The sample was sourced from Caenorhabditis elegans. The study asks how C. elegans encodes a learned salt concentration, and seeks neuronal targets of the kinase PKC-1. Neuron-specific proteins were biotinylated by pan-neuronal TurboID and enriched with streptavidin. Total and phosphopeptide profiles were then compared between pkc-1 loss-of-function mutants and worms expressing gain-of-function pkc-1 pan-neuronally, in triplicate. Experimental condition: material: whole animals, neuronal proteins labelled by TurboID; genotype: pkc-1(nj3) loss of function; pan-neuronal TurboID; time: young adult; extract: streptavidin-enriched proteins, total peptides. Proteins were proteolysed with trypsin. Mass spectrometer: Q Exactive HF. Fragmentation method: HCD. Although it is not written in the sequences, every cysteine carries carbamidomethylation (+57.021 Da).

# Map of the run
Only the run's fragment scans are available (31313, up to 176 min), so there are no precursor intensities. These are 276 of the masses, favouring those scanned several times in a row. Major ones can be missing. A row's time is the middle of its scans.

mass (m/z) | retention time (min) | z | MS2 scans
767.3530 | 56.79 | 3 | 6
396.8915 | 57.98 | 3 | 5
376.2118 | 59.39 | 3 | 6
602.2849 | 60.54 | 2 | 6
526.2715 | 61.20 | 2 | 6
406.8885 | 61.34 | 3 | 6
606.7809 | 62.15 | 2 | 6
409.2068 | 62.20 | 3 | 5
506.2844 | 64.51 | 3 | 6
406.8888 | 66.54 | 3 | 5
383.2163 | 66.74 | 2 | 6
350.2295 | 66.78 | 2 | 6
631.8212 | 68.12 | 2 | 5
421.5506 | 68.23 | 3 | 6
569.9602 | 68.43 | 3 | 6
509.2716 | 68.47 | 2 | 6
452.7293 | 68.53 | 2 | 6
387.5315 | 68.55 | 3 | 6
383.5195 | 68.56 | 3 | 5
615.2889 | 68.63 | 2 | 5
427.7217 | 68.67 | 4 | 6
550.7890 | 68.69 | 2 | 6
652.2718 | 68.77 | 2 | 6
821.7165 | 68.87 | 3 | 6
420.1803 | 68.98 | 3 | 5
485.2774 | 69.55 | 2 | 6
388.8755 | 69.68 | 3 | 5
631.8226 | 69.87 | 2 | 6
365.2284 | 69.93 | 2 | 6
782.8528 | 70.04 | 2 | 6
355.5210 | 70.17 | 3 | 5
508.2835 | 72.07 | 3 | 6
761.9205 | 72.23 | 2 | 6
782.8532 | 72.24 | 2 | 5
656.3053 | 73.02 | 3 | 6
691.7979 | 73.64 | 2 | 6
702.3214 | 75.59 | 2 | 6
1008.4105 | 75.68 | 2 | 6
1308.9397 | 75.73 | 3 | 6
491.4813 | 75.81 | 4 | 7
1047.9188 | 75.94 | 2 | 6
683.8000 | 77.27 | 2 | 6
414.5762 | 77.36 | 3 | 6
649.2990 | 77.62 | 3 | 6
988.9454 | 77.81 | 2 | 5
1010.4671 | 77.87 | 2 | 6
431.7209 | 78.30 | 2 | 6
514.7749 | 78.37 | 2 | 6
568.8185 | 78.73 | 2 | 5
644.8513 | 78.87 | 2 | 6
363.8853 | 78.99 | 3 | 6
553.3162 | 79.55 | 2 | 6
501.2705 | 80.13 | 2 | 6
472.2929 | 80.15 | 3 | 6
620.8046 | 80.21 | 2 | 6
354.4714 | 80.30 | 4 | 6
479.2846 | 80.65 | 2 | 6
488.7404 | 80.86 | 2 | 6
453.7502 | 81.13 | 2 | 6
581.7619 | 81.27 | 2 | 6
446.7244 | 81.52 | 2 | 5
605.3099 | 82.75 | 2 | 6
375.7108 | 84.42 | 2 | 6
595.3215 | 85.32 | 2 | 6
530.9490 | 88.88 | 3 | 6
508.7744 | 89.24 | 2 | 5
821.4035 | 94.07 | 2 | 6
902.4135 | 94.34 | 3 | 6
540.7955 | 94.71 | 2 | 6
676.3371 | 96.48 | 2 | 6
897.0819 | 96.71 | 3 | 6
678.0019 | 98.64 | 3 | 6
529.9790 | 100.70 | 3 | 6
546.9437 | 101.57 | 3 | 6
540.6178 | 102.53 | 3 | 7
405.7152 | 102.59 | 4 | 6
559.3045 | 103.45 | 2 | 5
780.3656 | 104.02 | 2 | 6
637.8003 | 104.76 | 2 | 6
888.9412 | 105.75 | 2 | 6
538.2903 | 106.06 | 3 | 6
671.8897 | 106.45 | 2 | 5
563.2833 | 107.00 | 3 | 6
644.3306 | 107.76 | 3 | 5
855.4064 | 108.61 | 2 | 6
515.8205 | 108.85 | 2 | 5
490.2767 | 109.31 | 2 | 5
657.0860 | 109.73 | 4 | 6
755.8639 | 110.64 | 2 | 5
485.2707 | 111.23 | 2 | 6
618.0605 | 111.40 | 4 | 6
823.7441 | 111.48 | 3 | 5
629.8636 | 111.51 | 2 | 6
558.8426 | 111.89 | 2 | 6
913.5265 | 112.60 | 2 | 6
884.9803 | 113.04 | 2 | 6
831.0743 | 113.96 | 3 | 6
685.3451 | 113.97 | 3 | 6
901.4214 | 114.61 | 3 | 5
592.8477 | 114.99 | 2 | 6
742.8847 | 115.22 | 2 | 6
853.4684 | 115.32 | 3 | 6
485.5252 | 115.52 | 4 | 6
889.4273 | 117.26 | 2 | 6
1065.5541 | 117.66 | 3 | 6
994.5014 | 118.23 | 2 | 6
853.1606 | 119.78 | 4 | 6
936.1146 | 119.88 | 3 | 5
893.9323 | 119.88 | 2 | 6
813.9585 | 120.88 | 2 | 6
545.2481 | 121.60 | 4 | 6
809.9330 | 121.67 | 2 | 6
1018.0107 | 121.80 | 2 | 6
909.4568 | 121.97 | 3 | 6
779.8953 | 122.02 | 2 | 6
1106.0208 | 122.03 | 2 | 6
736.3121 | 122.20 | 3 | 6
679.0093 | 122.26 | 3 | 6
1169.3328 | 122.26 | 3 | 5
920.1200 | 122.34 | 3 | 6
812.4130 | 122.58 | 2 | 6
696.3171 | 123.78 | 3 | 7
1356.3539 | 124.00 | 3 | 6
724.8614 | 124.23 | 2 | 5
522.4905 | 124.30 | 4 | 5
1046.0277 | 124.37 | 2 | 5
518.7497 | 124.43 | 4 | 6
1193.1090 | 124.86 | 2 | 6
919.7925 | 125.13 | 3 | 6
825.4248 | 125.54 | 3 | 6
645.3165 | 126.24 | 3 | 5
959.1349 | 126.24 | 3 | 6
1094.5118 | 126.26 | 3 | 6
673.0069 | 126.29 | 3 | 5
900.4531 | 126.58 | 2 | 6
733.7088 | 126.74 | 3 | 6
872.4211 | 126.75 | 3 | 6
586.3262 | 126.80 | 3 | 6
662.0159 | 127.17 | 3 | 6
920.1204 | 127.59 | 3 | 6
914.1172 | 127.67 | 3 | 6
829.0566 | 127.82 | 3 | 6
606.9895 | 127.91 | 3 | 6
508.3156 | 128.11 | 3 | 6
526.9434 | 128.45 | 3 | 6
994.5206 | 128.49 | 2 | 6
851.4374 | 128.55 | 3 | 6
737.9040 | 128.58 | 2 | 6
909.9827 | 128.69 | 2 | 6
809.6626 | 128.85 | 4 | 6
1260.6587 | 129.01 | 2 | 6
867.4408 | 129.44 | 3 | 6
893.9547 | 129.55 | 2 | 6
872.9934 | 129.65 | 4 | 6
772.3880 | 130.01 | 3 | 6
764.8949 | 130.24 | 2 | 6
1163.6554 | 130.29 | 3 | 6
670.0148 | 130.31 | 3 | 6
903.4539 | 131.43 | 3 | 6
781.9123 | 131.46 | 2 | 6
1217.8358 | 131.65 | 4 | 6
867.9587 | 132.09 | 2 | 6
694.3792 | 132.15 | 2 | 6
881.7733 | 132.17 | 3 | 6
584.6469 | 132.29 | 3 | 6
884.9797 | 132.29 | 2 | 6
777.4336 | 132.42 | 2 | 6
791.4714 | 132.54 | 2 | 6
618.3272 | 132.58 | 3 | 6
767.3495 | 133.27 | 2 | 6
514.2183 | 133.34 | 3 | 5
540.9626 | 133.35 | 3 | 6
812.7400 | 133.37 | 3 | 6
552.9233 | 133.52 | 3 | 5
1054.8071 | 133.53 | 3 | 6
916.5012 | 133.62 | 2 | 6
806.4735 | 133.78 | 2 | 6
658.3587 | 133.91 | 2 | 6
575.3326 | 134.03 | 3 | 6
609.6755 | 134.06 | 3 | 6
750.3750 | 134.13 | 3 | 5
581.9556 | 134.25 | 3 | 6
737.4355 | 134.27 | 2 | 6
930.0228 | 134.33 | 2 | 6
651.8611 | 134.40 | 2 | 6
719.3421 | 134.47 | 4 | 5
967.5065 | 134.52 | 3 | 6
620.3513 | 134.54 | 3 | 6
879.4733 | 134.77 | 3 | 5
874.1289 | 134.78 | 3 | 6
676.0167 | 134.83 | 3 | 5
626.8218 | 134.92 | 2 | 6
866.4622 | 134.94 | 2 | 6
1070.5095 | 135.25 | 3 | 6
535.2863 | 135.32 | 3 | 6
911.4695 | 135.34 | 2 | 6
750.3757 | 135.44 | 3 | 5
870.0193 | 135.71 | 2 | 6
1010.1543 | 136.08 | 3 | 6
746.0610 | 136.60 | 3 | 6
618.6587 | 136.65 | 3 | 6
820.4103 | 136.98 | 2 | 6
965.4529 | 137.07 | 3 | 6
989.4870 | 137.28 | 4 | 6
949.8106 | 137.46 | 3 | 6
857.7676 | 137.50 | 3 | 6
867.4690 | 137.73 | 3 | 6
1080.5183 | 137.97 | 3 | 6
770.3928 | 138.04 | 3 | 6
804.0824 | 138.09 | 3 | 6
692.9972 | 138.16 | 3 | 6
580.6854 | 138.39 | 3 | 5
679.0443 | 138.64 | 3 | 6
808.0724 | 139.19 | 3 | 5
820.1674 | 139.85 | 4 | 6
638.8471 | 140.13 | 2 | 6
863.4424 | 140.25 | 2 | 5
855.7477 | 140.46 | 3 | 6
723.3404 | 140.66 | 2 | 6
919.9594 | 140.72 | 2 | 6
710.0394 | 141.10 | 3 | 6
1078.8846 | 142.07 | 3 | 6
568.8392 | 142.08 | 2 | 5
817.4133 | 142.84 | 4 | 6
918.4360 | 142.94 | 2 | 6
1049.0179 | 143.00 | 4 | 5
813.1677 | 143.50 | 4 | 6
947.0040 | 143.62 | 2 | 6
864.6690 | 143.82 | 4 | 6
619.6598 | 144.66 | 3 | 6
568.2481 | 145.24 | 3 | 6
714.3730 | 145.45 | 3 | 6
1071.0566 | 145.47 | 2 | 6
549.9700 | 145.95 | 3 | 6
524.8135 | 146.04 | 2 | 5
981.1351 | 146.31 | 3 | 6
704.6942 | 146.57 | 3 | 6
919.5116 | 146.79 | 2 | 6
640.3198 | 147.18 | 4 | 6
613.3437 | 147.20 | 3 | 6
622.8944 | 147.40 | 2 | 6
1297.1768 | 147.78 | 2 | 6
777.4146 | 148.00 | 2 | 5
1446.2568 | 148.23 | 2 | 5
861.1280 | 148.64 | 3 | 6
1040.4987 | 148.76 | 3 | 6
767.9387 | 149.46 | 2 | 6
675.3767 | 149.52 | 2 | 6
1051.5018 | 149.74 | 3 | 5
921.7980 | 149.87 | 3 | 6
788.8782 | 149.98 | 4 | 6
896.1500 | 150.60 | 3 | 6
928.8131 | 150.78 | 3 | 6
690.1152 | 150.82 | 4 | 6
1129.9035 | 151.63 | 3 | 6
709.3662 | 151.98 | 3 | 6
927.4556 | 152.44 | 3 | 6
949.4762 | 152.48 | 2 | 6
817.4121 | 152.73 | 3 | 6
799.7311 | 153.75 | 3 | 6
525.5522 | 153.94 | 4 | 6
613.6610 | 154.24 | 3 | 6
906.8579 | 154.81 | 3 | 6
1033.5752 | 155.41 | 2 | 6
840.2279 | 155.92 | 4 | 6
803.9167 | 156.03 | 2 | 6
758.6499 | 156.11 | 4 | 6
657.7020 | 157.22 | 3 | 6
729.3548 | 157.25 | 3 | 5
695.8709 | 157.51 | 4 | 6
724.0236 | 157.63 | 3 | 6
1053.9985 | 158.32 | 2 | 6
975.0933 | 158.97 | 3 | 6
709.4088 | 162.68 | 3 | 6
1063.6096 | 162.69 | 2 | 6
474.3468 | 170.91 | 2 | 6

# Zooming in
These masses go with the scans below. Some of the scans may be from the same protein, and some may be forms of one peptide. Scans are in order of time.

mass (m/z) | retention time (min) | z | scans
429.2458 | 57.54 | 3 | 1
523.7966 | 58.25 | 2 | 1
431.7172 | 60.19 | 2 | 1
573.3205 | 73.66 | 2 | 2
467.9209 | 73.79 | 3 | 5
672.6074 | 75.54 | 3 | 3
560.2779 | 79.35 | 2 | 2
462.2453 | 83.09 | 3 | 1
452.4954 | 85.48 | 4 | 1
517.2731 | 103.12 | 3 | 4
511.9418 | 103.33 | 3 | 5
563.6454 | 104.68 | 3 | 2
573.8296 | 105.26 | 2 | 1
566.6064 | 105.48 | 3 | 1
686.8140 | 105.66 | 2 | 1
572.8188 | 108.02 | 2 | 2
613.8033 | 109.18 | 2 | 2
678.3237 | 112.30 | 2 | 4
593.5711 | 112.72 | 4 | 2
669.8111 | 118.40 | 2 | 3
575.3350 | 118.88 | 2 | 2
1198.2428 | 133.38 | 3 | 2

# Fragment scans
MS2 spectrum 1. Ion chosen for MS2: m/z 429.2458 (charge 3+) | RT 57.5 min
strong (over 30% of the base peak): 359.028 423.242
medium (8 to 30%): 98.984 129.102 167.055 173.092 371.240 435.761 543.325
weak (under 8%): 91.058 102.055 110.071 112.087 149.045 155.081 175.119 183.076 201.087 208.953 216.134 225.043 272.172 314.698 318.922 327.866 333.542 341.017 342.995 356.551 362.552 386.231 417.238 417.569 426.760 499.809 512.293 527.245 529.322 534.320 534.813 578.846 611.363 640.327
What each peak is: 175.119 -> y1 +R; 272.172 -> y2 +P; 529.322 -> y4 +TR; 314.698 -> y5(2+) +V; 371.240 -> y6(2+) +I; 435.761 -> y7(2+) +E; 499.809 -> y8(2+) +K; 333.542 -> y8(3+); 543.325 -> y9(2+) +S; 362.552 -> y9(3+); 578.846 -> y10(2+) +A; 386.231 -> y10(3+); 201.087 -> b2 +EA; 512.293 -> y4-NH3; 611.363 -> y5-NH3; 426.760 -> y7-H2O(2+); 534.320 -> y9-H2O(2+); 534.813 -> y9-NH3(2+); 183.076 -> b2-H2O; 527.245 -> b5-H2O; 640.327 -> b6-H2O; 102.055 -> a1; 173.092 -> a2; 423.242 -> precursor-H2O(3+); 216.134 -> internal-SK; 112.087 -> R-NH3 immonium
Candidates, best first: {"EASKEIVTRPR": 0.99}

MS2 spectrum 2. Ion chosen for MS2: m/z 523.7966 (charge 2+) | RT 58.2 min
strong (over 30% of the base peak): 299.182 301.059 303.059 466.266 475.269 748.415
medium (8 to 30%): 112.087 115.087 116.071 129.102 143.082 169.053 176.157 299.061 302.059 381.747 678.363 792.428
What each peak is: 748.415 -> y6; 299.182 -> b3 +RAA; 129.102 -> y1-H2O; 112.087 -> R-NH3 immonium
Candidates, best first: {"RAARNSFPK": 0.60, "anything else": 0.40}

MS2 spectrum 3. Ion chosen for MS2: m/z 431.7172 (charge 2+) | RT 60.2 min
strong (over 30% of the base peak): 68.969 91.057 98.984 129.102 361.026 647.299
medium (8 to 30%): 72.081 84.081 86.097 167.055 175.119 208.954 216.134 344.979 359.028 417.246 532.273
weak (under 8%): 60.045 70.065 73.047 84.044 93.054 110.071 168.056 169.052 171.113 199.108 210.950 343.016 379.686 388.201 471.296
What each peak is: 175.119 -> y1 +R; 417.246 -> y3 +LE; 532.273 -> y4 +D; 647.299 -> y5 +D; 84.044 -> E-H2O immonium; 86.097 -> L/I immonium
Candidates, best first: {"LTDDLER selected as M+1": 0.25, "KSSDPGGSK": 0.10, "anything else": 0.65}

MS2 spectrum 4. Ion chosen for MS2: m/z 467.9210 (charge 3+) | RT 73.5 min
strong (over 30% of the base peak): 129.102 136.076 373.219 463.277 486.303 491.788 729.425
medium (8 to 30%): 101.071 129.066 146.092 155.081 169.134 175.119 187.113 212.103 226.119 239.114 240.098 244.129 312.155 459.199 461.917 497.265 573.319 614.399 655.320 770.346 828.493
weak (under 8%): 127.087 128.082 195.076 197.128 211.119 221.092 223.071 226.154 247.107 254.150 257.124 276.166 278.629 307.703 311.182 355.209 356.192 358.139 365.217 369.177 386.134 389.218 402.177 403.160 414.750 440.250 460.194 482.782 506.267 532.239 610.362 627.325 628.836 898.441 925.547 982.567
What each peak is: 175.119 -> y1 +R; 276.166 -> y2 +T; 373.219 -> y3 +P; 187.113 -> y3(2+); 486.303 -> y4 +L; 614.399 -> y5 +K; 307.703 -> y5(2+); 729.425 -> y6 +D; 365.217 -> y6(2+); 828.493 -> y7 +V; 414.750 -> y7(2+); 925.547 -> y8 +P; 463.277 -> y8(2+); 982.567 -> y9 +G; 491.788 -> y9(2+); 573.319 -> y10(2+) +Y; 257.124 -> b2 +QQ; 355.209 -> y3-H2O; 356.192 -> y3-NH3; 482.782 -> y9-H2O(2+); 628.836 -> y11-NH3(2+); 239.114 -> b2-H2O; 240.098 -> b2-NH3; 402.177 -> b3-H2O; 403.160 -> b3-NH3; 459.199 -> b4-H2O; 655.320 -> b6-H2O; 770.346 -> b7-H2O; 898.441 -> b8-H2O; 506.267 -> b9-H2O(2+); 101.071 -> a1; 461.917 -> precursor-H2O(3+); 127.087 -> internal-GP-CO; 155.081 -> internal-GP; 169.134 -> internal-PV-CO; 197.128 -> internal-PV; 221.092 -> internal-YG; 244.129 -> internal-DK; 254.150 -> internal-GPV; 312.155 -> internal-PVD; 369.177 -> internal-GPVD; 440.250 -> internal-PVDK; 136.076 -> Y immonium
Candidates, best first: {"QQYGPVDKLPTR": 0.99}

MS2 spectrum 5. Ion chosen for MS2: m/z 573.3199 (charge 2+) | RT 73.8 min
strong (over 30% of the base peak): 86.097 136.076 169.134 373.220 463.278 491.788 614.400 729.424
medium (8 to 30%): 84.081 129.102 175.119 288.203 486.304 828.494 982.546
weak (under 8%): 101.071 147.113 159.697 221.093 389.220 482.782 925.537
Relative to scan 4, this peptide measures about 256.12 Da lighter. The peaks in common include that scan's y1, y3, y4, y5, y6, y7, y8(2+) and y9(2+).
What each peak is: 175.119 -> y1 +R; 373.220 -> y3 +PT; 486.304 -> y4 +L; 614.400 -> y5 +K; 729.424 -> y6 +D; 828.494 -> y7 +V; 463.278 -> y8(2+) +P; 491.788 -> y9(2+) +G; 221.093 -> b2 +YG; 482.782 -> y9-H2O(2+); 84.081 -> K-NH3 immonium; 86.097 -> L/I immonium; 136.076 -> Y immonium
Candidates, best first: {"YGPVDKLPTR": 0.99}

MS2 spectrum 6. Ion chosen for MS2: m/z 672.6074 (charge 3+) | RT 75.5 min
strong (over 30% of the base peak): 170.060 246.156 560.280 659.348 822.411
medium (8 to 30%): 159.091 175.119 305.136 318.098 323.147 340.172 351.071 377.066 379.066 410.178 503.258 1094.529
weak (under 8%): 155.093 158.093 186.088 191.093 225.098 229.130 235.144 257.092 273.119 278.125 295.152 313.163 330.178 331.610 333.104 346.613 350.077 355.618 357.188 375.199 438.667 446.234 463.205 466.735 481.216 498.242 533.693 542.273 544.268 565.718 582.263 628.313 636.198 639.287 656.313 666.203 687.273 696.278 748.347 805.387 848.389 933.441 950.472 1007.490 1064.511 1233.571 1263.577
What each peak is: no ion series assigned
Candidates, best first: no confident match

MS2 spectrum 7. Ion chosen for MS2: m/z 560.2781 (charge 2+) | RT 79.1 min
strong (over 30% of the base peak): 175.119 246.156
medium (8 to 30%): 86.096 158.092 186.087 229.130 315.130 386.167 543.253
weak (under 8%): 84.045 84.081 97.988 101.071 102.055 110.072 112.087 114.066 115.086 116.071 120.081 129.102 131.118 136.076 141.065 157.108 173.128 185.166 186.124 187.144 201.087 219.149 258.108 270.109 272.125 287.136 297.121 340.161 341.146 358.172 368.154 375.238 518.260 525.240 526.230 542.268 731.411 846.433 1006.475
What each peak is: 175.119 -> y1 +R; 375.238 -> y3 +SL; 731.411 -> y6 +NEI; 846.433 -> y7 +D; 1006.475 -> y8 +C; 157.108 -> y1-H2O; 158.092 -> y1-NH3; 84.045 -> E-H2O immonium; 86.096 -> L/I immonium; 102.055 -> E immonium; 112.087 -> R-NH3 immonium
Candidates, best first: {"LCDNEISLR": 0.98}

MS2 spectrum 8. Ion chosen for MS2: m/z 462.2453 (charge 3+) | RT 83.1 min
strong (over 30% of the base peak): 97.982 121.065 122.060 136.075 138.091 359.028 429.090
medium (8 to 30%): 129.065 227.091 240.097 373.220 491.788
Against scan 4, this peptide measures about 17.03 Da lighter. Recurring here: scan 4's y3 and y9(2+). Shifted by that mass: that scan's b2 to 240.097.
What each peak is: 373.220 -> y3 +PTR; 491.788 -> y9(2+); 240.097 -> b2 +[Gln->pyro-Glu]-QQ; 136.075 -> Y immonium
Candidates, best first: {"[Gln->pyro-Glu]-QQYGPVDKLPTR": 0.90}

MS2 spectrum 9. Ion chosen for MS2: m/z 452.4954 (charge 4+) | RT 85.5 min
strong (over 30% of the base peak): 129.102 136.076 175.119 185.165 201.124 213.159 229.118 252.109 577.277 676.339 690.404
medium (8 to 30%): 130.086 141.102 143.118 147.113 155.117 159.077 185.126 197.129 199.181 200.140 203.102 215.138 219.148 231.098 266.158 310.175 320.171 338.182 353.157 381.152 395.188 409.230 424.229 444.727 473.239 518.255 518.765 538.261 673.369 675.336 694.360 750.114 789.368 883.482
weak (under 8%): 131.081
What each peak is: 175.119 -> y1 +R; 409.230 -> y3 +PH; 675.336 -> y5 +EH; 789.368 -> y6 +N; 395.188 -> y6(2+); 444.727 -> y7(2+) +V; 518.255 -> y8(2+) +F
Candidates, best first: {"KTTGITGLFVNEHPHR": 0.90}

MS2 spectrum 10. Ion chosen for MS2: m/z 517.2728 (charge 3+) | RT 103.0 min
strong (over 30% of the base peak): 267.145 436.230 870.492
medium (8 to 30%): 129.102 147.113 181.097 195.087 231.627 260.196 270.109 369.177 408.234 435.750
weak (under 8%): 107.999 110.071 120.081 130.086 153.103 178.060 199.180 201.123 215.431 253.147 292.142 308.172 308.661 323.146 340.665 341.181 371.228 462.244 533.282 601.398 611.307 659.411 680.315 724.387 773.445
What each peak is: 147.113 -> y1 +K; 260.196 -> y2 +L; 773.445 -> y7; 870.492 -> y8 +P; 435.750 -> y8(2+); 195.087 -> b2 +GH; 308.172 -> b3 +I; 436.230 -> b5 +GA; 533.282 -> b6 +P; 267.145 -> b6(2+); 680.315 -> b7 +M[Oxidation]; 340.665 -> b7(2+); 129.102 -> y1-H2O; 130.086 -> y1-NH3; 371.228 -> y3-H2O; 408.234 -> a5; 270.109 -> internal-PGD; 369.177 -> internal-PGDV; 611.307 -> internal-PGDVLE; 110.071 -> H immonium
Candidates, best first: {"GHIGAPM[Oxidation]PGDVLELK": 0.99}

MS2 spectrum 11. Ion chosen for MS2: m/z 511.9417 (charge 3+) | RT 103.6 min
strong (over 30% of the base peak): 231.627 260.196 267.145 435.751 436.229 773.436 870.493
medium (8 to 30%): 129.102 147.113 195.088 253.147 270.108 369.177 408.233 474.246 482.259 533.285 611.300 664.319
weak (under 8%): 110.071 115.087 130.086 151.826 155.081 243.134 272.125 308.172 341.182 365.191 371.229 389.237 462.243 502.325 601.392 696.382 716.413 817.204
Relative to scan 10, the neutral mass is about 15.99 Da lighter. The peaks in common include scan 10's b5, b6, b6(2+), y1, y2, y7, y8 and y8(2+). Moved by the same mass: scan 10's b7 to 664.319.
What each peak is: 147.113 -> y1 +K; 260.196 -> y2 +L; 389.237 -> y3 +E; 502.325 -> y4 +L; 601.392 -> y5 +V; 716.413 -> y6 +D; 773.436 -> y7 +G; 870.493 -> y8 +P; 435.751 -> y8(2+); 195.088 -> b2 +GH; 308.172 -> b3 +I; 365.191 -> b4 +G; 436.229 -> b5 +A; 533.285 -> b6 +P; 267.145 -> b6(2+); 664.319 -> b7 +M; 129.102 -> y1-H2O; 130.086 -> y1-NH3; 371.229 -> y3-H2O; 408.233 -> a5; 155.081 -> internal-PG; 243.134 -> internal-LE; 270.108 -> internal-PGD; 272.125 -> internal-GDV; 369.177 -> internal-PGDV; 482.259 -> internal-PGDVL; 611.300 -> internal-PGDVLE; 110.071 -> H immonium
Candidates, best first: {"GHIGAPMPGDVLELK": 0.99}

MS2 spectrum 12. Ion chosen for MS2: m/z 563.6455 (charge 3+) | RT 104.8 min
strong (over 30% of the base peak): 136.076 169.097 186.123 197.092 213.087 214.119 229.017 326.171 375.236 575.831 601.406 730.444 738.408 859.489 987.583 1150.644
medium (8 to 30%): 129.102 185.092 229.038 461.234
What each peak is: 375.236 -> y3 +SIR; 601.406 -> y5 +LI; 730.444 -> y6 +E; 859.489 -> y7 +E; 987.583 -> y8 +K; 1150.644 -> y9 +Y; 575.831 -> y9(2+); 738.408 -> y12(2+) +PDL; 214.119 -> b2 +VN; 197.092 -> b2-NH3; 186.123 -> a2; 185.092 -> internal-PD-CO; 213.087 -> internal-PD; 326.171 -> internal-PDL; 136.076 -> Y immonium
Candidates, best first: {"VNPDLYKEELISIR": 0.99}

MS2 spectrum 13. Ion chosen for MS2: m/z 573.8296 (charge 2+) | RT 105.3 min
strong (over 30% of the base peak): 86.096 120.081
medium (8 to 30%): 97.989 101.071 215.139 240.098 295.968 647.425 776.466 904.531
What each peak is: 647.425 -> y5; 776.466 -> y6 +E; 904.531 -> y7 +Q; 215.139 -> a2; 86.096 -> L/I immonium; 101.071 -> Q immonium; 120.081 -> F immonium
Candidates, best first: {"IEQELVFIR": 0.90}

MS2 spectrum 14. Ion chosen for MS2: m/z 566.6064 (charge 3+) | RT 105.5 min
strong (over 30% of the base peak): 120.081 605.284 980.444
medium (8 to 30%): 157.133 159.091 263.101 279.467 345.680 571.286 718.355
What each peak is: 605.284 -> y5; 571.286 -> b5; 718.355 -> b6 +F; 980.444 -> b8 +FD; 263.101 -> internal-FD; 120.081 -> F immonium
Candidates, best first: {"GEREVFFDLNGQMR": 0.90}

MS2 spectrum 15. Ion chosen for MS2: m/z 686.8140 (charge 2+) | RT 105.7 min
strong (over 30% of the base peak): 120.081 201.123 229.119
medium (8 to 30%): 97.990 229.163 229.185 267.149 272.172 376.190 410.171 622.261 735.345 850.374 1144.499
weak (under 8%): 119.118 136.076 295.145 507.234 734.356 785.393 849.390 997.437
What each peak is: 507.234 -> y4; 622.261 -> y5 +N[Deamidated]; 735.345 -> y6 +L; 850.374 -> y7 +D; 997.437 -> y8 +F; 1144.499 -> y9 +F; 229.119 -> b2 +EV; 376.190 -> b3 +F; 201.123 -> a2; 267.149 -> internal-FF-CO; 295.145 -> internal-FF; 410.171 -> internal-FFD; 120.081 -> F immonium
Candidates, best first: {"EVFFDLN[Deamidated]GQM[Oxidation]R": 0.98}

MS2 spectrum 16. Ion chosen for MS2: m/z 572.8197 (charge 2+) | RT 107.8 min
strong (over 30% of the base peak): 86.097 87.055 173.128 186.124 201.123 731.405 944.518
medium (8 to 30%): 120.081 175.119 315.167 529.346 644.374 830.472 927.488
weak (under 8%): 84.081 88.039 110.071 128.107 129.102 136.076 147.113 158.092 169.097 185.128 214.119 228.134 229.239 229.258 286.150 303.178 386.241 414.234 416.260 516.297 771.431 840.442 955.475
What each peak is: 175.119 -> y1 +R; 303.178 -> y2 +Q; 416.260 -> y3 +L; 529.346 -> y4 +L; 644.374 -> y5 +D; 731.405 -> y6 +S; 830.472 -> y7 +V; 944.518 -> y8 +N; 201.123 -> b2 +SL; 315.167 -> b3 +N; 414.234 -> b4 +V; 158.092 -> y1-NH3; 286.150 -> y2-NH3; 927.488 -> y8-NH3; 173.128 -> a2; 386.241 -> a4; 186.124 -> internal-NV-CO; 214.119 -> internal-NV; 228.134 -> internal-LN; 86.097 -> L/I immonium; 87.055 -> N immonium; 88.039 -> D immonium
Candidates, best first: {"SLNVSDLLQR": 0.99}

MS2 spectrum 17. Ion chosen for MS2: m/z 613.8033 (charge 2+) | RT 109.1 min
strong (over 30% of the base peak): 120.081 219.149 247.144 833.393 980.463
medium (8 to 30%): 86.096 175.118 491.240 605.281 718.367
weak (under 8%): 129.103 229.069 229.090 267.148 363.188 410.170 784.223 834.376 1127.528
What each peak is: 175.118 -> y1 +R; 491.240 -> y4 +GQM; 605.281 -> y5 +N; 718.367 -> y6 +L; 833.393 -> y7 +D; 980.463 -> y8 +F; 1127.528 -> y9 +F; 247.144 -> b2 +VF; 219.149 -> a2; 410.170 -> internal-FFD; 86.096 -> L/I immonium; 120.081 -> F immonium
Candidates, best first: {"VFFDLNGQMR": 0.99}

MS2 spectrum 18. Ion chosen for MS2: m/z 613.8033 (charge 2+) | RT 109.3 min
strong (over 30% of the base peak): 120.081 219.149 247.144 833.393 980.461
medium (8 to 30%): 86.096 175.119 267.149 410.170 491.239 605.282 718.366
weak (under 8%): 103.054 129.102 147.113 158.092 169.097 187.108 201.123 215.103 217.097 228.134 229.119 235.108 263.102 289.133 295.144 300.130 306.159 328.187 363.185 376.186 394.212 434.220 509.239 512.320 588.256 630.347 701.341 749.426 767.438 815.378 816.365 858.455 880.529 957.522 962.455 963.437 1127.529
The same precursor as scan 17 and at about the same time. Recurring here: scan 17's b2, y1, y4, y5, y6, y7, y8 and y9.
What each peak is: 175.119 -> y1 +R; 306.159 -> y2 +M; 434.220 -> y3 +Q; 491.239 -> y4 +G; 605.282 -> y5 +N; 718.366 -> y6 +L; 833.393 -> y7 +D; 980.461 -> y8 +F; 1127.529 -> y9 +F; 247.144 -> b2 +VF; 394.212 -> b3 +F; 509.239 -> b4 +D; 158.092 -> y1-NH3; 289.133 -> y2-NH3; 588.256 -> y5-NH3; 701.341 -> y6-NH3; 815.378 -> y7-H2O; 816.365 -> y7-NH3; 962.455 -> y8-H2O; 963.437 -> y8-NH3; 219.149 -> a2; 201.123 -> internal-DL-CO; 228.134 -> internal-LN; 229.119 -> internal-DL; 235.108 -> internal-FD-CO; 263.102 -> internal-FD; 267.149 -> internal-FF-CO; 295.144 -> internal-FF; 300.130 -> internal-NGQ; 376.186 -> internal-FDL; 410.170 -> internal-FFD; 86.096 -> L/I immonium; 120.081 -> F immonium
Candidates, best first: {"VFFDLNGQMR": 0.99}

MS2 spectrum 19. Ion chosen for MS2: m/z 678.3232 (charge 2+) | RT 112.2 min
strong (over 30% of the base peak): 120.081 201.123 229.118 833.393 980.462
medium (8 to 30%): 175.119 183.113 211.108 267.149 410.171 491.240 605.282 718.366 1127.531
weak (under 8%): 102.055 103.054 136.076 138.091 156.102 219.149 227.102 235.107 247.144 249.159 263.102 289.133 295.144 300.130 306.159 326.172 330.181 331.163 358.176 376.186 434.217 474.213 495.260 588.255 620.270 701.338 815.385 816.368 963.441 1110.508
Compared with scan 17, the neutral mass is about 129.04 Da heavier. Shared peaks include scan 17's y1, y4, y5, y6, y7, y8 and y9. Moved by the same mass: scan 17's b2 to 376.186 (b3 here).
What each peak is: 175.119 -> y1 +R; 306.159 -> y2 +M; 434.217 -> y3 +Q; 491.240 -> y4 +G; 605.282 -> y5 +N; 718.366 -> y6 +L; 833.393 -> y7 +D; 980.462 -> y8 +F; 1127.531 -> y9 +F; 229.118 -> b2 +EV; 376.186 -> b3 +F; 289.133 -> y2-NH3; 474.213 -> y4-NH3; 588.255 -> y5-NH3; 701.338 -> y6-NH3; 815.385 -> y7-H2O; 816.368 -> y7-NH3; 963.441 -> y8-NH3; 1110.508 -> y9-NH3; 211.108 -> b2-H2O; 358.176 -> b3-H2O; 620.270 -> b5-H2O; 102.055 -> a1; 201.123 -> a2; 219.149 -> internal-VF-CO; 235.107 -> internal-FD-CO; 247.144 -> internal-VF; 263.102 -> internal-FD; 267.149 -> internal-FF-CO; 295.144 -> internal-FF; 300.130 -> internal-NGQ; 410.171 -> internal-FFD; 120.081 -> F immonium
Candidates, best first: {"EVFFDLNGQMR": 0.99}

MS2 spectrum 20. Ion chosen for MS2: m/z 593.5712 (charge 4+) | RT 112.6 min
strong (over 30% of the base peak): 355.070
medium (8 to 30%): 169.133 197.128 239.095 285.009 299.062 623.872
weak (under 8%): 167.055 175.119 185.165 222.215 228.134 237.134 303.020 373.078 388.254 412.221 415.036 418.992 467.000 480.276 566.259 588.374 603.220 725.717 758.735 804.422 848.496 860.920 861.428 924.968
What each peak is: 388.254 -> y4; 588.374 -> y6 +SL; 623.872 -> y11(2+); 860.920 -> y15(2+); 924.968 -> y16(2+) +K; 725.717 -> y19(3+) +INV; 758.735 -> y20(3+) +V; 197.128 -> b2 +PV; 169.133 -> a2; 861.428 -> y15(2+) 13C
Candidates, best first: {"PVINVKDDEDFRNQLSLAGLK": 0.90}

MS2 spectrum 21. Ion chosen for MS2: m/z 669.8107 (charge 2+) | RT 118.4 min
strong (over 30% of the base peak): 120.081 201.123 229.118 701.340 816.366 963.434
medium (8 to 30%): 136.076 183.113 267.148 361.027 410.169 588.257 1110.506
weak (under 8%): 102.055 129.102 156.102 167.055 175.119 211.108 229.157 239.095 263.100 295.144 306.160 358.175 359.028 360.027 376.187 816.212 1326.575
Against scan 19, the neutral mass is about 17.03 Da lighter. Recurring here: that scan's b2, b3, y1 and y2. Shifted by that mass: scan 19's y5 to 588.257, y6 to 701.340, y7 to 816.366, y8 to 963.434, y9 to 1110.506.
What each peak is: 175.119 -> y1 +R; 306.160 -> y2 +M; 588.257 -> y5 +N[Ammonia-loss]GQ; 701.340 -> y6 +L; 816.366 -> y7 +D; 963.434 -> y8 +F; 1110.506 -> y9 +F; 229.118 -> b2 +EV; 376.187 -> b3 +F; 211.108 -> b2-H2O; 358.175 -> b3-H2O; 102.055 -> a1; 201.123 -> a2; 263.100 -> internal-FD; 267.148 -> internal-FF-CO; 295.144 -> internal-FF; 410.169 -> internal-FFD; 120.081 -> F immonium
Candidates, best first: {"EVFFDLN[Ammonia-loss]GQMR": 0.50, "EVFFDLNGQ[Ammonia-loss]MR": 0.20, "anything else": 0.30}

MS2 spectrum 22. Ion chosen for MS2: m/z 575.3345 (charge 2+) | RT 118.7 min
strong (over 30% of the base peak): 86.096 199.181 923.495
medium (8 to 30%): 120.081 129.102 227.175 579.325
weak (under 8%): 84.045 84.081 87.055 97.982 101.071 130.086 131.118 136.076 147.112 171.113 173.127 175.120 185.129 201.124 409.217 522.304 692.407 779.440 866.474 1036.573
What each peak is: 175.120 -> y1 +R; 409.217 -> y3 +FS; 522.304 -> y4 +L; 579.325 -> y5 +G; 692.407 -> y6 +L; 779.440 -> y7 +S; 866.474 -> y8 +S; 923.495 -> y9 +G; 1036.573 -> y10 +L; 227.175 -> b2 +LL; 199.181 -> a2; 171.113 -> internal-LG; 173.127 -> internal-SL-CO; 201.124 -> internal-SL; 86.096 -> L/I immonium; 120.081 -> F immonium
Candidates, best first: {"LLGSSLGLFSR": 0.99}

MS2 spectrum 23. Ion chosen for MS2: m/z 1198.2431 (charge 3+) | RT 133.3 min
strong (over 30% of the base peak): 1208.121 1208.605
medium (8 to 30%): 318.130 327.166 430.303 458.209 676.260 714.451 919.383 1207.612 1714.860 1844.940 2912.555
What each peak is: 430.303 -> y4; 714.451 -> y7 +GQV; 1207.612 -> y22(2+); 318.130 -> b3 +TTD; 676.260 -> b6-H2O; 919.383 -> b9-H2O; 327.166 -> internal-PTQ; 458.209 -> internal-PTQM
Candidates, best first: {"TTDFDNATALEPTQMLEFDESSIQGHGQVVALK": 0.60, "anything else": 0.40}

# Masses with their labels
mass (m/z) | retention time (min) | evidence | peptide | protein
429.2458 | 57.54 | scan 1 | EASKEIVTRPR | pyc-1
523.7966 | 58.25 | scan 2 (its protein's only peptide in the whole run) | RAARNSFPK (uncertain) | trcs-1, if the peptide is right (rests on one peptide)
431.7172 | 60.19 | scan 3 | LTDDLER selected as M+1 (only a guess) | -
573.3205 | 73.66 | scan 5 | YGPVDKLPTR | pyc-1
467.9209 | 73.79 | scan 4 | QQYGPVDKLPTR | pyc-1
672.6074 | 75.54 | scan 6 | unknown | -
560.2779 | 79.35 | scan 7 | LCDNEISLR | ifc-2
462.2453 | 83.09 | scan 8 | [Gln->pyro-Glu]-QQYGPVDKLPTR | pyc-1
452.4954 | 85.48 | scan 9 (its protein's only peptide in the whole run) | KTTGITGLFVNEHPHR | ndua-5 (rests on one peptide)
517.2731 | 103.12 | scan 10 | GHIGAPM[Oxidation]PGDVLELK | pyc-1
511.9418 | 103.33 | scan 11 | GHIGAPMPGDVLELK | pyc-1
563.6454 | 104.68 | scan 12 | VNPDLYKEELISIR | ifc-2
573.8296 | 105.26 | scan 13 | IEQELVFIR | ifc-2
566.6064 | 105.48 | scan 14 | GEREVFFDLNGQMR | pyc-1
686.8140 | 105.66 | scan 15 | EVFFDLN[Deamidated]GQM[Oxidation]R | pyc-1
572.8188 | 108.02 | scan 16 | SLNVSDLLQR | ifc-2
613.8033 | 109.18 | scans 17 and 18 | VFFDLNGQMR | pyc-1
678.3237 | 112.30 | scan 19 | EVFFDLNGQMR | pyc-1
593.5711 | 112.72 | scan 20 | PVINVKDDEDFRNQLSLAGLK | txl-1
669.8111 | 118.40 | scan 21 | EVFFDLN[Ammonia-loss]GQMR (uncertain) | pyc-1, if the peptide is right
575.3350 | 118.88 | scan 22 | LLGSSLGLFSR | FH2 domain-containing protein (Q9N362)
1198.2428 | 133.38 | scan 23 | TTDFDNATALEPTQMLEFDESSIQGHGQVVALK (uncertain) | txl-1, if the peptide is right

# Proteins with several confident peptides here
- Scans 1, 4, 5, 8, 10, 11, 14, 15, 17, 18 and 19: 7 peptides of Pyruvate carboxylase 1 (pyc-1, O17732). These scans cover residues 1021-1032, 1068-1081, 1089-1099 and 1106-1120 of its 1175 residues. Scan 21 may belong here too.
- Scans 7, 12, 13 and 16: 4 peptides of Intermediate filament protein ifc-2 (ifc-2, Q21067). These scans cover residues 213-222, 234-242, 297-310 and 374-382 of its 622 residues.